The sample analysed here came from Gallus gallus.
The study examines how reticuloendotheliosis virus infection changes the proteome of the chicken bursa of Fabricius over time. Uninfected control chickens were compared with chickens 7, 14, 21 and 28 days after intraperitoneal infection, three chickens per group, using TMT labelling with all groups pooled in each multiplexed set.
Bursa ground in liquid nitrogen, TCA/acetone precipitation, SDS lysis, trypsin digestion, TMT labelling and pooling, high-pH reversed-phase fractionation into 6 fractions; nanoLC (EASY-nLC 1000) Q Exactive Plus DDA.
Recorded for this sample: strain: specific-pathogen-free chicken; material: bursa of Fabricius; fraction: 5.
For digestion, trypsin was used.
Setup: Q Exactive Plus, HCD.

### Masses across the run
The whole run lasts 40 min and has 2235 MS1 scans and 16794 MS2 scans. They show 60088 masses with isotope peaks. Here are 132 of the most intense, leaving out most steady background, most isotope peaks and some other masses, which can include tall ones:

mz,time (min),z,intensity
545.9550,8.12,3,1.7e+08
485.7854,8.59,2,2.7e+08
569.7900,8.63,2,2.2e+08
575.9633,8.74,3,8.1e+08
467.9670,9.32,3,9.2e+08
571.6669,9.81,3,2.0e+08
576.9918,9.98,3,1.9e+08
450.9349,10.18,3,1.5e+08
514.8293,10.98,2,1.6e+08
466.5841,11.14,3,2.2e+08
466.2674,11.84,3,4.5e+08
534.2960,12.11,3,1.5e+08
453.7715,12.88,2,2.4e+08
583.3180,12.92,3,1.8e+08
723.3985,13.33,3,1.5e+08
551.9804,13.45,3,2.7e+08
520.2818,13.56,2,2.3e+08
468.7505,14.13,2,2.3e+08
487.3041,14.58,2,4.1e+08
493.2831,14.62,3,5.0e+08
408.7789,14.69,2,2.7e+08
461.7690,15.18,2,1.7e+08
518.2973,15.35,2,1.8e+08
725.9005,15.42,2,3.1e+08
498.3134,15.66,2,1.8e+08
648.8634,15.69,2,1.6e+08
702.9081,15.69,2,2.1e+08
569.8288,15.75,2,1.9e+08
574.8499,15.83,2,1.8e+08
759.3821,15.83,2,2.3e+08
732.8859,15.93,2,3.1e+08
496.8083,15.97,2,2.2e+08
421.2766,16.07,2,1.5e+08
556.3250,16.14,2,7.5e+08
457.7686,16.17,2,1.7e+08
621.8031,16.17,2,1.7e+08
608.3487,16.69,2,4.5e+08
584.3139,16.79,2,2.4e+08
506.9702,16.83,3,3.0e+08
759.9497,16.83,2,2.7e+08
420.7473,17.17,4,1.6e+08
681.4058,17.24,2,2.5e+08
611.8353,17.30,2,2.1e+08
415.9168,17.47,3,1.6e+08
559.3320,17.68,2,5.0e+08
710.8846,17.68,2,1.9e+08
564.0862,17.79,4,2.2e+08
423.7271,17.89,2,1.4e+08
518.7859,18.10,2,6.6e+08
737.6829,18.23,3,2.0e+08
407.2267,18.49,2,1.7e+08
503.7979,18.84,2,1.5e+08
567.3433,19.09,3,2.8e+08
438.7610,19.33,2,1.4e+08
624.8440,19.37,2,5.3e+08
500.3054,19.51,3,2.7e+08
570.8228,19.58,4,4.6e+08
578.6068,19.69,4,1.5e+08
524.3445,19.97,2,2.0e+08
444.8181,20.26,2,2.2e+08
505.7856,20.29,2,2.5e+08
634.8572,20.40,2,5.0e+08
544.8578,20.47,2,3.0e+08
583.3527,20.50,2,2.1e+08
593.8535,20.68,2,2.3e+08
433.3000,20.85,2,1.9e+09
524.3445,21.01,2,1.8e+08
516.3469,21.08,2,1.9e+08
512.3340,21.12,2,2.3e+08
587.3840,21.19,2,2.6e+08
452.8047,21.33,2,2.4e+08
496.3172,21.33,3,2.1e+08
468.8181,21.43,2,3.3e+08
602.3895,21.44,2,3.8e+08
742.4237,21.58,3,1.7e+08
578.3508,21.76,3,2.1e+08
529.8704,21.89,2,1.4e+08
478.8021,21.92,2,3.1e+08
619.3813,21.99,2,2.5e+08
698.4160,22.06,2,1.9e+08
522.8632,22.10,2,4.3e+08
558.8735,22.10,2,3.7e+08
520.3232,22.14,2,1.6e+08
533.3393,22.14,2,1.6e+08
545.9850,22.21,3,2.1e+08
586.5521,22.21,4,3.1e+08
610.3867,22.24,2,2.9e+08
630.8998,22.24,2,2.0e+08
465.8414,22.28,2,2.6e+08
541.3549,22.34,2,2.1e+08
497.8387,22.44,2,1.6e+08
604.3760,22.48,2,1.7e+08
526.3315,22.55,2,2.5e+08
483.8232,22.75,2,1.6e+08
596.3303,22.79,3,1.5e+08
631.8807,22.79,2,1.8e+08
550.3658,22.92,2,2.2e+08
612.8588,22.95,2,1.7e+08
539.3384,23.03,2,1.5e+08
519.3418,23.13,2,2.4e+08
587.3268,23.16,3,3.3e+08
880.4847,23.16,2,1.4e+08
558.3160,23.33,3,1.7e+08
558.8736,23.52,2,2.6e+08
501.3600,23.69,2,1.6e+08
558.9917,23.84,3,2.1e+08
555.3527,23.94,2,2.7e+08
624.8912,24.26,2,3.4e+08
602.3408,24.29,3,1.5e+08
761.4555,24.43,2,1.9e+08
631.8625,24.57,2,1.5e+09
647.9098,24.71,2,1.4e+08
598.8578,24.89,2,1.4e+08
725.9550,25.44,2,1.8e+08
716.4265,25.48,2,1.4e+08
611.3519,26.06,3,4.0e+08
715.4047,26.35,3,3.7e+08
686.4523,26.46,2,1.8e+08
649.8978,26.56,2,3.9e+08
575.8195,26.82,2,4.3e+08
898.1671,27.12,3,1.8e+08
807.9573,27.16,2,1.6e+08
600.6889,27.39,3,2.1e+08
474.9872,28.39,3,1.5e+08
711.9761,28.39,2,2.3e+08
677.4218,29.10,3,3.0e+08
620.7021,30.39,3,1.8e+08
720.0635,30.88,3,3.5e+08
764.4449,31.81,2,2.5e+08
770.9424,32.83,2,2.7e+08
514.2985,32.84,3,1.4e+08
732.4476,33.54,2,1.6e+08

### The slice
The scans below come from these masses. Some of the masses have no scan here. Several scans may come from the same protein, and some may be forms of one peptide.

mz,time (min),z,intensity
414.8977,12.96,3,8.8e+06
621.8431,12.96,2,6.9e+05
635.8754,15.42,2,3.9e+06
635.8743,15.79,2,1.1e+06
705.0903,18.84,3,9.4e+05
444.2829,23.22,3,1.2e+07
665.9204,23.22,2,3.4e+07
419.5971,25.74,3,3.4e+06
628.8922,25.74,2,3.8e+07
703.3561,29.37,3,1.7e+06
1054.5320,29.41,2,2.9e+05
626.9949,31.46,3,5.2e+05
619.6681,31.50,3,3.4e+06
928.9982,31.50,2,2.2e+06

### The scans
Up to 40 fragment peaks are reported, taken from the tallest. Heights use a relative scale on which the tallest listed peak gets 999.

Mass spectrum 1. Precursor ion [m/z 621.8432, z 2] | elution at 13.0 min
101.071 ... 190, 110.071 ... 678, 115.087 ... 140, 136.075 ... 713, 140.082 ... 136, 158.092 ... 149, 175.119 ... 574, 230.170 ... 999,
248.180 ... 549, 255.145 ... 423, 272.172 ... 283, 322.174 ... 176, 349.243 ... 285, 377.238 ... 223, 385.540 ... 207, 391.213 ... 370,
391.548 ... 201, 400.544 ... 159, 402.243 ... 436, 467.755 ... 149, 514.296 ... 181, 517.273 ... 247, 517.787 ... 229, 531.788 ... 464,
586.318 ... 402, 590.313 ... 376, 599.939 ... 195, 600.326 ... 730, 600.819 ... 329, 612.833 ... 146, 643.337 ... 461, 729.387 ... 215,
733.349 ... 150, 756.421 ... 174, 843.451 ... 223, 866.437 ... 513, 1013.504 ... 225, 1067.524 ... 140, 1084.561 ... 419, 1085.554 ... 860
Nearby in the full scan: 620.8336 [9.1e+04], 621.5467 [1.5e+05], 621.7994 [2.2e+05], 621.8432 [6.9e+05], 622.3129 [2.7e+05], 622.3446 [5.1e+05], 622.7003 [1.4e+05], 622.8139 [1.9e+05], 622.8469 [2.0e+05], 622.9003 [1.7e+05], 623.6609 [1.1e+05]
Leading candidate: [+229.1629]-FHELSQPR
Chance of being right: 0.99
Interpreted peaks: immonium Q = 101.071; immonium H = 110.071; y1-NH3 = 158.092; y1 = 175.119; tag ion = 230.170; y2-NH3 = 255.145; y2 = 272.172; a1 = 349.243; b1 = 377.238; b2 = 514.296; precursor-H2O²⁺ = 612.833; b3 = 643.337; y6 = 729.387; b4 = 756.421; b5 = 843.451; y7 = 866.437

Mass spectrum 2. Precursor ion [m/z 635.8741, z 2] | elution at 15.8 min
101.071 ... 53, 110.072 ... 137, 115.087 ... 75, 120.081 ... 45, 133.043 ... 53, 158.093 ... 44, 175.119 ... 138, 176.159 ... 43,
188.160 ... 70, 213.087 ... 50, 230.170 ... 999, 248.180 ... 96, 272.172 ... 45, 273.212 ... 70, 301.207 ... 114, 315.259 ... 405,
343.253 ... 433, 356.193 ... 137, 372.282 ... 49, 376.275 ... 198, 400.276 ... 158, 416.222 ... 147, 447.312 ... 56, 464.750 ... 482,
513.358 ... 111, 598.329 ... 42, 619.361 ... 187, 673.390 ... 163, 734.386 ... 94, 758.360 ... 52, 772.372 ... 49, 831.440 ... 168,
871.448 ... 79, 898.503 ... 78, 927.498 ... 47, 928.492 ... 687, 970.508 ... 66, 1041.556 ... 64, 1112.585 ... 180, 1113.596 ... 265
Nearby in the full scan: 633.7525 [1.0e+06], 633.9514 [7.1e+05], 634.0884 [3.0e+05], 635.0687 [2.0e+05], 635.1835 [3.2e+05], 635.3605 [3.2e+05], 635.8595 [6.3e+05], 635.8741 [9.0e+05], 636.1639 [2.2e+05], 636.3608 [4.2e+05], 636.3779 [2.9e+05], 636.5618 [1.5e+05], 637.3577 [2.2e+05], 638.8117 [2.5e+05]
Leading candidate: [+229.1629]-IPPDNEK[+229.1629]
Chance of being right: 0.75
Next best: none of these (0.25)
Interpreted peaks: internal-PD = 213.087; tag ion = 230.170; a1 = 315.259; b1 = 343.253; y1 = 376.275; y5²⁺ = 416.222; y6²⁺ = 464.750; y3 = 619.361; y4 = 734.386; y5 = 831.440; y6 = 928.492
Probably co-isolated: [+229.1629]-AVLC[+57.0215]PQPTR (2+, m/z 635.86): y1 = 175.119; b2 = 400.276; b3 = 513.358; y5 = 598.329; b4 = 673.390; y6 = 758.360; y7 = 871.448; b6 = 898.503; y8 = 970.508

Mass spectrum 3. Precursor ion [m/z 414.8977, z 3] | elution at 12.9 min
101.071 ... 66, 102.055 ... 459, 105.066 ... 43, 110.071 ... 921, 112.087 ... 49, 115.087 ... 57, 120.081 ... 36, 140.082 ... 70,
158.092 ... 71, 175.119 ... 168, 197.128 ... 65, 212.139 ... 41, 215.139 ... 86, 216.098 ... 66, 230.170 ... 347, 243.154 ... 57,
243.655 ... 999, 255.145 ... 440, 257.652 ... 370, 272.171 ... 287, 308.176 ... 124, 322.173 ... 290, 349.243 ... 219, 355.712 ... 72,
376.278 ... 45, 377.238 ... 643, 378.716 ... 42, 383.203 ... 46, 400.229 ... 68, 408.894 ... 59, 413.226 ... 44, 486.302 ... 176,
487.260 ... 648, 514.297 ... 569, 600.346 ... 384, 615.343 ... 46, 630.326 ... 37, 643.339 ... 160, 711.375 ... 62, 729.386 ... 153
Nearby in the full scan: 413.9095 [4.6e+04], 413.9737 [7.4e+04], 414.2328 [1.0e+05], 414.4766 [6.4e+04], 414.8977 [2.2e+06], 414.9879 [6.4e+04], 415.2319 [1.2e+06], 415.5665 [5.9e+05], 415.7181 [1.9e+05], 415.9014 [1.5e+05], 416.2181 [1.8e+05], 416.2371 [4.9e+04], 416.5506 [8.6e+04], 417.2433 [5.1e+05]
Same neutral mass as scan 1, at another charge and at about the same time. Shared peaks include that scan's b1, b2, b3, y1, y2 and y6.
Leading candidate: [+229.1629]-FHELSQPR
Chance of being right: 0.99
Interpreted peaks: immonium Q = 101.071; immonium E = 102.055; immonium H = 110.071; immonium R-NH3 = 112.087; immonium F = 120.081; y1-NH3 = 158.092; y1 = 175.119; internal-SQ = 216.098; tag ion = 230.170; y2-NH3 = 255.145; b2²⁺ = 257.652; y2 = 272.171; b3²⁺ = 322.173; a1 = 349.243; b1 = 377.238; b4²⁺ = 378.716; y3-NH3 = 383.203; y3 = 400.229; precursor-H2O³⁺ = 408.894; b5-H2O²⁺ = 413.226; a2 = 486.302; y4 = 487.260; b2 = 514.297; y5 = 600.346; a3 = 615.343; b3 = 643.339; y6-H2O = 711.375; y6 = 729.386

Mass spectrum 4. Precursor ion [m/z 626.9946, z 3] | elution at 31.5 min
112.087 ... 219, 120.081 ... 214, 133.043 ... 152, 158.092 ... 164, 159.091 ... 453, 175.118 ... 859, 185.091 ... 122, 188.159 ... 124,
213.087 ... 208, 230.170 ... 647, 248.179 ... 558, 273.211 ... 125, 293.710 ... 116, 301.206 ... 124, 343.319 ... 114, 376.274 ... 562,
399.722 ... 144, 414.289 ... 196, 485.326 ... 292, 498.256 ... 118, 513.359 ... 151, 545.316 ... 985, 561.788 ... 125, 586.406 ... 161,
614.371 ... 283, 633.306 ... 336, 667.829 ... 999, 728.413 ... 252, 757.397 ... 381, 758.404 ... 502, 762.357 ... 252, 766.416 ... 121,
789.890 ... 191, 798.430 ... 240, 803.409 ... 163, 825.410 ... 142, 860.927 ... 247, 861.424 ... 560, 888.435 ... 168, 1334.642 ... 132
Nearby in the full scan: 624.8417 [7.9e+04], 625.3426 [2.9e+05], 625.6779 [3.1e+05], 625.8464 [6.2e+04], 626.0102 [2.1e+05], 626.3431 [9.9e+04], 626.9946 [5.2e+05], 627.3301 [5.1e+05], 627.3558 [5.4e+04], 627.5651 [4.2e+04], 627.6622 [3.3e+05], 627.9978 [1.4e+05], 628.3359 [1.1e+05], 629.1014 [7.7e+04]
Leading candidate: [+229.1629]-ALAENC[+57.0215]LVPDLWAR, carrying a sodium ion in place of a proton (+21.982 Da) at an undetermined site
Chance of being right: 0.90
Interpreted peaks: immonium R-NH3 = 112.087; immonium C(cam) = 133.043; y1-NH3 = 158.092; immonium W = 159.091; y1 = 175.118; tag ion = 230.170; a1 = 273.211; b1 = 301.206; b2 = 414.289; b3 = 485.326; y4 = 545.316; b4 = 614.371; y10²⁺ = 633.306; b5 = 728.413; y6-NH3 = 762.357; y13²⁺ = 789.890; y7-NH3 = 861.424; b6 = 888.435; b10 = 1334.642

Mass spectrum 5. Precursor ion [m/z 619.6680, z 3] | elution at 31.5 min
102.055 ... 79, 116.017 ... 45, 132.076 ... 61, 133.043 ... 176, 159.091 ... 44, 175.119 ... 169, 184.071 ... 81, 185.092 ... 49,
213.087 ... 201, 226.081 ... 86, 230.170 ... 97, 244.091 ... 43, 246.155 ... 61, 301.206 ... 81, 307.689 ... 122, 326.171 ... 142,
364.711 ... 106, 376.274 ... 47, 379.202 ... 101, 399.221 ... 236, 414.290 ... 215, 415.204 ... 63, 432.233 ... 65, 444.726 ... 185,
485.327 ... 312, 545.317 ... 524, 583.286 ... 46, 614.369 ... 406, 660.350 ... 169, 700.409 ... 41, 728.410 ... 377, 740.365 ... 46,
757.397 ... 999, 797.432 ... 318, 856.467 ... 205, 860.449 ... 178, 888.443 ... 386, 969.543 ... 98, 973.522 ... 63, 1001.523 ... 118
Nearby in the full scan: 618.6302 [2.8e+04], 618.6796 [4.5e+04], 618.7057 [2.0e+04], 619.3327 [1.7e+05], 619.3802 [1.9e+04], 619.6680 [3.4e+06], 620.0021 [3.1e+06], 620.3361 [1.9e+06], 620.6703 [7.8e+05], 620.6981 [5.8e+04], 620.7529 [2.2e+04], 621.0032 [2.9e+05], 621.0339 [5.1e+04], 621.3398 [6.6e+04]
Compared with scan 4, the neutral mass is about 21.98 Da lighter. The peaks in common include scan 4's b1, b2, b3, b4, b5, b6, y1 and y4.
Leading candidate: [+229.1629]-ALAENC[+57.0215]LVPDLWAR
Chance of being right: 0.99
Interpreted peaks: immonium E = 102.055; immonium C(cam) = 133.043; immonium W = 159.091; y1 = 175.119; internal-PD-CO = 185.092; internal-PD = 213.087; internal-EN-H2O = 226.081; tag ion = 230.170; internal-EN = 244.091; y2 = 246.155; b1 = 301.206; internal-PDL = 326.171; y6²⁺ = 379.202; b2 = 414.290; y3-NH3 = 415.204; y3 = 432.233; b3 = 485.327; y4 = 545.317; internal-PDLWA = 583.286; b4 = 614.369; y5 = 660.350; b5 = 728.410; y6-NH3 = 740.365; y6 = 757.397; y7 = 856.467; a6 = 860.449; b6 = 888.443; y8 = 969.543; b7 = 1001.523

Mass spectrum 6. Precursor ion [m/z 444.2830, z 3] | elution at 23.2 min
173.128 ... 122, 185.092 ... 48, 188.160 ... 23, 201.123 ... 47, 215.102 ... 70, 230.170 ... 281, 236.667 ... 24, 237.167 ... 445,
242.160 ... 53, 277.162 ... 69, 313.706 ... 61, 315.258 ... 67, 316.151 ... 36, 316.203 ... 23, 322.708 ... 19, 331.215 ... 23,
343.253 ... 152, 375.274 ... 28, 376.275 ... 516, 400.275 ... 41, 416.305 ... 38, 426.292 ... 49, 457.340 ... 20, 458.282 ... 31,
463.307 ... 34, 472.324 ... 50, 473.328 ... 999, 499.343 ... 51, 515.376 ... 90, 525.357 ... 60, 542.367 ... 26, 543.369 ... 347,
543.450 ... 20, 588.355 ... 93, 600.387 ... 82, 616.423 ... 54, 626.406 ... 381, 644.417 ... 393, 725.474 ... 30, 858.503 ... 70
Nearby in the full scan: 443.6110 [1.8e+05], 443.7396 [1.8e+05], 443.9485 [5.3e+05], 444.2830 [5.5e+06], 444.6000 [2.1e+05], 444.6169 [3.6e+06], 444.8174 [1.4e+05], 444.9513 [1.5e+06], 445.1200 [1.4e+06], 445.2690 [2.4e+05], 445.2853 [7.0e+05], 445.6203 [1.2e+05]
Leading candidate: [+229.1629]-LTVTVDPK[+229.1629]
Chance of being right: 0.99
Interpreted peaks: internal-TV-CO = 173.128; internal-TV = 201.123; internal-VD = 215.102; tag ion = 230.170; y2²⁺ = 237.167; a1 = 315.258; internal-TVD = 316.151; b1 = 343.253; y1 = 376.275; a2 = 416.305; b2-H2O = 426.292; y2 = 473.328; a3 = 515.376; b3-H2O = 525.357; b3 = 543.369; y3 = 588.355; a4 = 616.423; b4-H2O = 626.406; b4 = 644.417; b5-H2O = 725.474; b6 = 858.503

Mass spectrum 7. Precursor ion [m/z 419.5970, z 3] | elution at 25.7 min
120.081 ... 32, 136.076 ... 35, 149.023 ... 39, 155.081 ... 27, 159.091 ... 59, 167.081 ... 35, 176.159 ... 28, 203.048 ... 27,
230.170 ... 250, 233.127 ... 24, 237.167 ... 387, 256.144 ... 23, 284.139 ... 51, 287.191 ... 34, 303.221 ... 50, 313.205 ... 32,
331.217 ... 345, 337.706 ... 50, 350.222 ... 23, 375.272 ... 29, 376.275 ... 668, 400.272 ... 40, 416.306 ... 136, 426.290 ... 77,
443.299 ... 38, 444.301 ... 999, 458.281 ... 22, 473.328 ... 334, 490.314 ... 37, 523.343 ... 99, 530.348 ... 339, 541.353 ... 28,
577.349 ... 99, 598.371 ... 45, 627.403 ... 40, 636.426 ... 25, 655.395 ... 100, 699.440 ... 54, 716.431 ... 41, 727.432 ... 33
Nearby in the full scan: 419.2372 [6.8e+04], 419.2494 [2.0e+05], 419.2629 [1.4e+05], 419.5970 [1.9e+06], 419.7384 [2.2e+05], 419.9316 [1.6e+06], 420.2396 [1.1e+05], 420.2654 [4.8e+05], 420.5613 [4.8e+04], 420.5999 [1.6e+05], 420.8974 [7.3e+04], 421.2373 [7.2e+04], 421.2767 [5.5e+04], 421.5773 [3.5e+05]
Leading candidate: [+229.1629]-TLPWGPK[+229.1629]
Chance of being right: 0.99
Interpreted peaks: internal-GP = 155.081; immonium W = 159.091; tag ion = 230.170; y2²⁺ = 237.167; internal-PW-CO = 256.144; internal-PW = 284.139; a1 = 303.221; b1 = 331.217; y1 = 376.275; a2 = 416.306; b2-H2O = 426.290; b2 = 444.301; y2 = 473.328; b3-H2O = 523.343; y3 = 530.348; b3 = 541.353; a4 = 699.440; y4 = 716.431; b4 = 727.432

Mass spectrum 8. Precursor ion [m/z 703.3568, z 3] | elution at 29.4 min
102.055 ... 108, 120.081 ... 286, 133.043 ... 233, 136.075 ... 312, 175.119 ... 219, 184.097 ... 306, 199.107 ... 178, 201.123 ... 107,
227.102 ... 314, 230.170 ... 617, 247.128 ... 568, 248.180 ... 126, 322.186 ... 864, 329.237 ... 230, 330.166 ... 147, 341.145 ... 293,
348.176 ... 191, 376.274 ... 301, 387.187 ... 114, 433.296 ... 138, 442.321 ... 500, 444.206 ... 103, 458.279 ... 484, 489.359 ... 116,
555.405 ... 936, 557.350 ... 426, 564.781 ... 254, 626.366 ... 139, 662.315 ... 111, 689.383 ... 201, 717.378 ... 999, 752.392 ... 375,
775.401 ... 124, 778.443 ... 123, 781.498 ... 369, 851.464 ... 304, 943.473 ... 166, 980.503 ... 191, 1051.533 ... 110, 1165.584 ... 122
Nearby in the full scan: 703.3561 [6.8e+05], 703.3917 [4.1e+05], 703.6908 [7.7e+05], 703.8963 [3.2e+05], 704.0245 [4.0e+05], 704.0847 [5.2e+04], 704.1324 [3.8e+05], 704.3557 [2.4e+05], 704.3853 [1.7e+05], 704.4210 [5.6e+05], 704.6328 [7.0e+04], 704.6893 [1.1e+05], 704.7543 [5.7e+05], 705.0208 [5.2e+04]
Leading candidate: [+229.1629]-IDVC[+57.0215]PENAEVTLTDFR
Chance of being right: 0.99
Interpreted peaks: immonium E = 102.055; immonium F = 120.081; immonium C(cam) = 133.043; y1 = 175.119; tag ion = 230.170; y2 = 322.186; internal-EVT = 330.166; internal-PEN = 341.145; b2 = 458.279; b3 = 557.350; a4 = 689.383; b4 = 717.378; y6 = 752.392; y7 = 851.464; b6 = 943.473; y8 = 980.503; y9 = 1051.533; y10 = 1165.584

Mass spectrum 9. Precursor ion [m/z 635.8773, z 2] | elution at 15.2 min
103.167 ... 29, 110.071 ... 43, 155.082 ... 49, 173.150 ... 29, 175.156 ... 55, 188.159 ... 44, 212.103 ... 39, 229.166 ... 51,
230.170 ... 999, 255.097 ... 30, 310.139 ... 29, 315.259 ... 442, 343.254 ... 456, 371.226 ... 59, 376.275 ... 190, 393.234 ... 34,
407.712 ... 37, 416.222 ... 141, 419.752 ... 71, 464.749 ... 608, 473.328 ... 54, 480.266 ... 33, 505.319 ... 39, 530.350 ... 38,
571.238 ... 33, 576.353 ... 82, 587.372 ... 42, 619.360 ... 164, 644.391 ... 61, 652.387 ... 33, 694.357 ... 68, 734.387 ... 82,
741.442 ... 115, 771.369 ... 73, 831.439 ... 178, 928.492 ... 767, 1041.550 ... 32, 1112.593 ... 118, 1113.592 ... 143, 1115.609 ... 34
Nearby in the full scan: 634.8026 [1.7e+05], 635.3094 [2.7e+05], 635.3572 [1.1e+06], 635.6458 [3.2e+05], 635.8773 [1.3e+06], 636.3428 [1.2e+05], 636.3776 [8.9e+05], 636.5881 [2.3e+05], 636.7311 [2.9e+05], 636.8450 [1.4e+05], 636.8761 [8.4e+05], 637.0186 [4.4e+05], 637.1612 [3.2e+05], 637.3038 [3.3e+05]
Leading candidate: [+229.1629]-IPPDNEK[+229.1629]
Chance of being right: 0.90
Interpreted peaks: tag ion = 230.170; internal-PPD = 310.139; a1 = 315.259; b1 = 343.254; y1 = 376.275; y5-NH3²⁺ = 407.712; y5²⁺ = 416.222; y6²⁺ = 464.749; y2 = 505.319; y3 = 619.360; b4 = 652.387; y4 = 734.387; y5 = 831.439; y6 = 928.492

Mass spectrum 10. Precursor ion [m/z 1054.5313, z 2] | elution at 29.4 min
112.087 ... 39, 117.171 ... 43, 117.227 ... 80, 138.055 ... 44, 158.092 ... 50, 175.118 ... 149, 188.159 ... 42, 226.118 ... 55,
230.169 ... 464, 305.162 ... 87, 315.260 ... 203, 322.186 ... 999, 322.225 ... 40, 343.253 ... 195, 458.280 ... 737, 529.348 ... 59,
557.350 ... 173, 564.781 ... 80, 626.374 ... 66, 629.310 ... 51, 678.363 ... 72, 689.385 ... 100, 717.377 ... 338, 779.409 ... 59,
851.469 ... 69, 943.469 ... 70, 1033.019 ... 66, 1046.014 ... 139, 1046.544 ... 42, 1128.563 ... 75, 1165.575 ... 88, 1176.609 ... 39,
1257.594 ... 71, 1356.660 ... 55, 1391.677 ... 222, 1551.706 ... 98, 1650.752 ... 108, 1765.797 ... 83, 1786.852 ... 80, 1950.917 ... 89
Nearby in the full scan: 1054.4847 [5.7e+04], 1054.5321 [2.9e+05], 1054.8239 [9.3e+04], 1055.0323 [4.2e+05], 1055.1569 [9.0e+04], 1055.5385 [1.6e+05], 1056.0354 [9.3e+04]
The same neutral mass as scan 8, in a different charge state and at about the same time. The peaks in common include scan 8's b2, b3, b4, b6, y1, y2 and y10.
Leading candidate: [+229.1629]-IDVC[+57.0215]PENAEVTLTDFR
Chance of being right: 0.99
Interpreted peaks: immonium R-NH3 = 112.087; y1-NH3 = 158.092; y1 = 175.118; tag ion = 230.169; y2-NH3 = 305.162; a1 = 315.260; y2 = 322.186; b1 = 343.253; b2 = 458.280; a3 = 529.348; b3 = 557.350; a4 = 689.385; b4 = 717.377; b6 = 943.469; precursor-NH3²⁺ = 1046.014; y10 = 1165.575; b9 = 1257.594; b10 = 1356.660; y12 = 1391.677; y13 = 1551.706; y15 = 1765.797; b14 = 1786.852

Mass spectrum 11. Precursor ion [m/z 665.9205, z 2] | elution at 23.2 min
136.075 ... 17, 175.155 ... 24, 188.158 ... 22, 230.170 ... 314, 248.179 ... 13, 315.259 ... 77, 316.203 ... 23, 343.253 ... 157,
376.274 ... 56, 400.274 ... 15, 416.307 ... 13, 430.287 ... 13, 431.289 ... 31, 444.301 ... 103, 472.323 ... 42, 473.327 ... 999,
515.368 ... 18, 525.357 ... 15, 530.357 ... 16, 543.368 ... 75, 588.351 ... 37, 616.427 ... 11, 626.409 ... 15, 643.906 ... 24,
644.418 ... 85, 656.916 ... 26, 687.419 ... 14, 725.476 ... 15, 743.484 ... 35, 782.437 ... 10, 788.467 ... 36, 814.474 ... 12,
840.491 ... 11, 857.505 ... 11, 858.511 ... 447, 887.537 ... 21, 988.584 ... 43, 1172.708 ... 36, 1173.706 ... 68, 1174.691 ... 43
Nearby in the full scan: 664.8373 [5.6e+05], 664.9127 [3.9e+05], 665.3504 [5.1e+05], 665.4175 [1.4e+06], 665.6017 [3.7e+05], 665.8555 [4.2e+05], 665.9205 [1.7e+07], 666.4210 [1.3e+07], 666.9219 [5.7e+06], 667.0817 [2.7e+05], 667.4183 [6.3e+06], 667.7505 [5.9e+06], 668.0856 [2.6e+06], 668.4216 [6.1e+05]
The same neutral mass as scan 6, in a different charge state and at about the same time. Recurring here: scan 6's b1, b3, b4, b6, y1, y2 and y3.
Leading candidate: [+229.1629]-LTVTVDPK[+229.1629]
Chance of being right: 0.99
Interpreted peaks: tag ion = 230.170; a1 = 315.259; b1 = 343.253; y1 = 376.274; a2 = 416.307; b2 = 444.301; y2 = 473.327; b3-H2O = 525.357; b3 = 543.368; y3 = 588.351; b4-H2O = 626.409; b4 = 644.418; precursor-H2O²⁺ = 656.916; y4 = 687.419; b5-H2O = 725.476; b5 = 743.484; y5 = 788.467; b6 = 858.511; y6 = 887.537; y7 = 988.584

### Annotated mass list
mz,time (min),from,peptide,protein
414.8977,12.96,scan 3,[+229.1629]-FHELSQPR,SPAG9
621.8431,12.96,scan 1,[+229.1629]-FHELSQPR,SPAG9
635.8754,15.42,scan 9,[+229.1629]-IPPDNEK[+229.1629],HDLBP
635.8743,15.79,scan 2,[+229.1629]-IPPDNEK[+229.1629] (uncertain),"HDLBP, if the peptide is right"
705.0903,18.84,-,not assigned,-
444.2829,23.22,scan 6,[+229.1629]-LTVTVDPK[+229.1629],HDLBP
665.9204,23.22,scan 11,[+229.1629]-LTVTVDPK[+229.1629],HDLBP
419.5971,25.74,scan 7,[+229.1629]-TLPWGPK[+229.1629],HDLBP
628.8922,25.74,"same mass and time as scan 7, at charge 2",[+229.1629]-TLPWGPK[+229.1629],HDLBP
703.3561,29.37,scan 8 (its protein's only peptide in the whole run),[+229.1629]-IDVC[+57.0215]PENAEVTLTDFR,COMP (rests on one peptide)
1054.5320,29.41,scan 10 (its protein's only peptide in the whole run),[+229.1629]-IDVC[+57.0215]PENAEVTLTDFR,COMP (rests on one peptide)
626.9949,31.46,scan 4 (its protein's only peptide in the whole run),[+229.1629]-ALAENC[+57.0215]LVPDLWAR with a sodium ion in place of a proton (+21.982 Da); the site is not settled,SART3 (rests on one peptide)
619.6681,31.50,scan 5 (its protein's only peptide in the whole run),[+229.1629]-ALAENC[+57.0215]LVPDLWAR,SART3 (rests on one peptide)
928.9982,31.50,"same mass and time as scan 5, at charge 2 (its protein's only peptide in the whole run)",[+229.1629]-ALAENC[+57.0215]LVPDLWAR,SART3 (rests on one peptide)

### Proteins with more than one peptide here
- Scans 6, 7, 9 and 11: 3 peptides of Vigilin (HDLBP, P81021). These scans cover residues 470-476, 1057-1064 and 1263-1269 of its 1270 residues. Scan 2 may belong here too.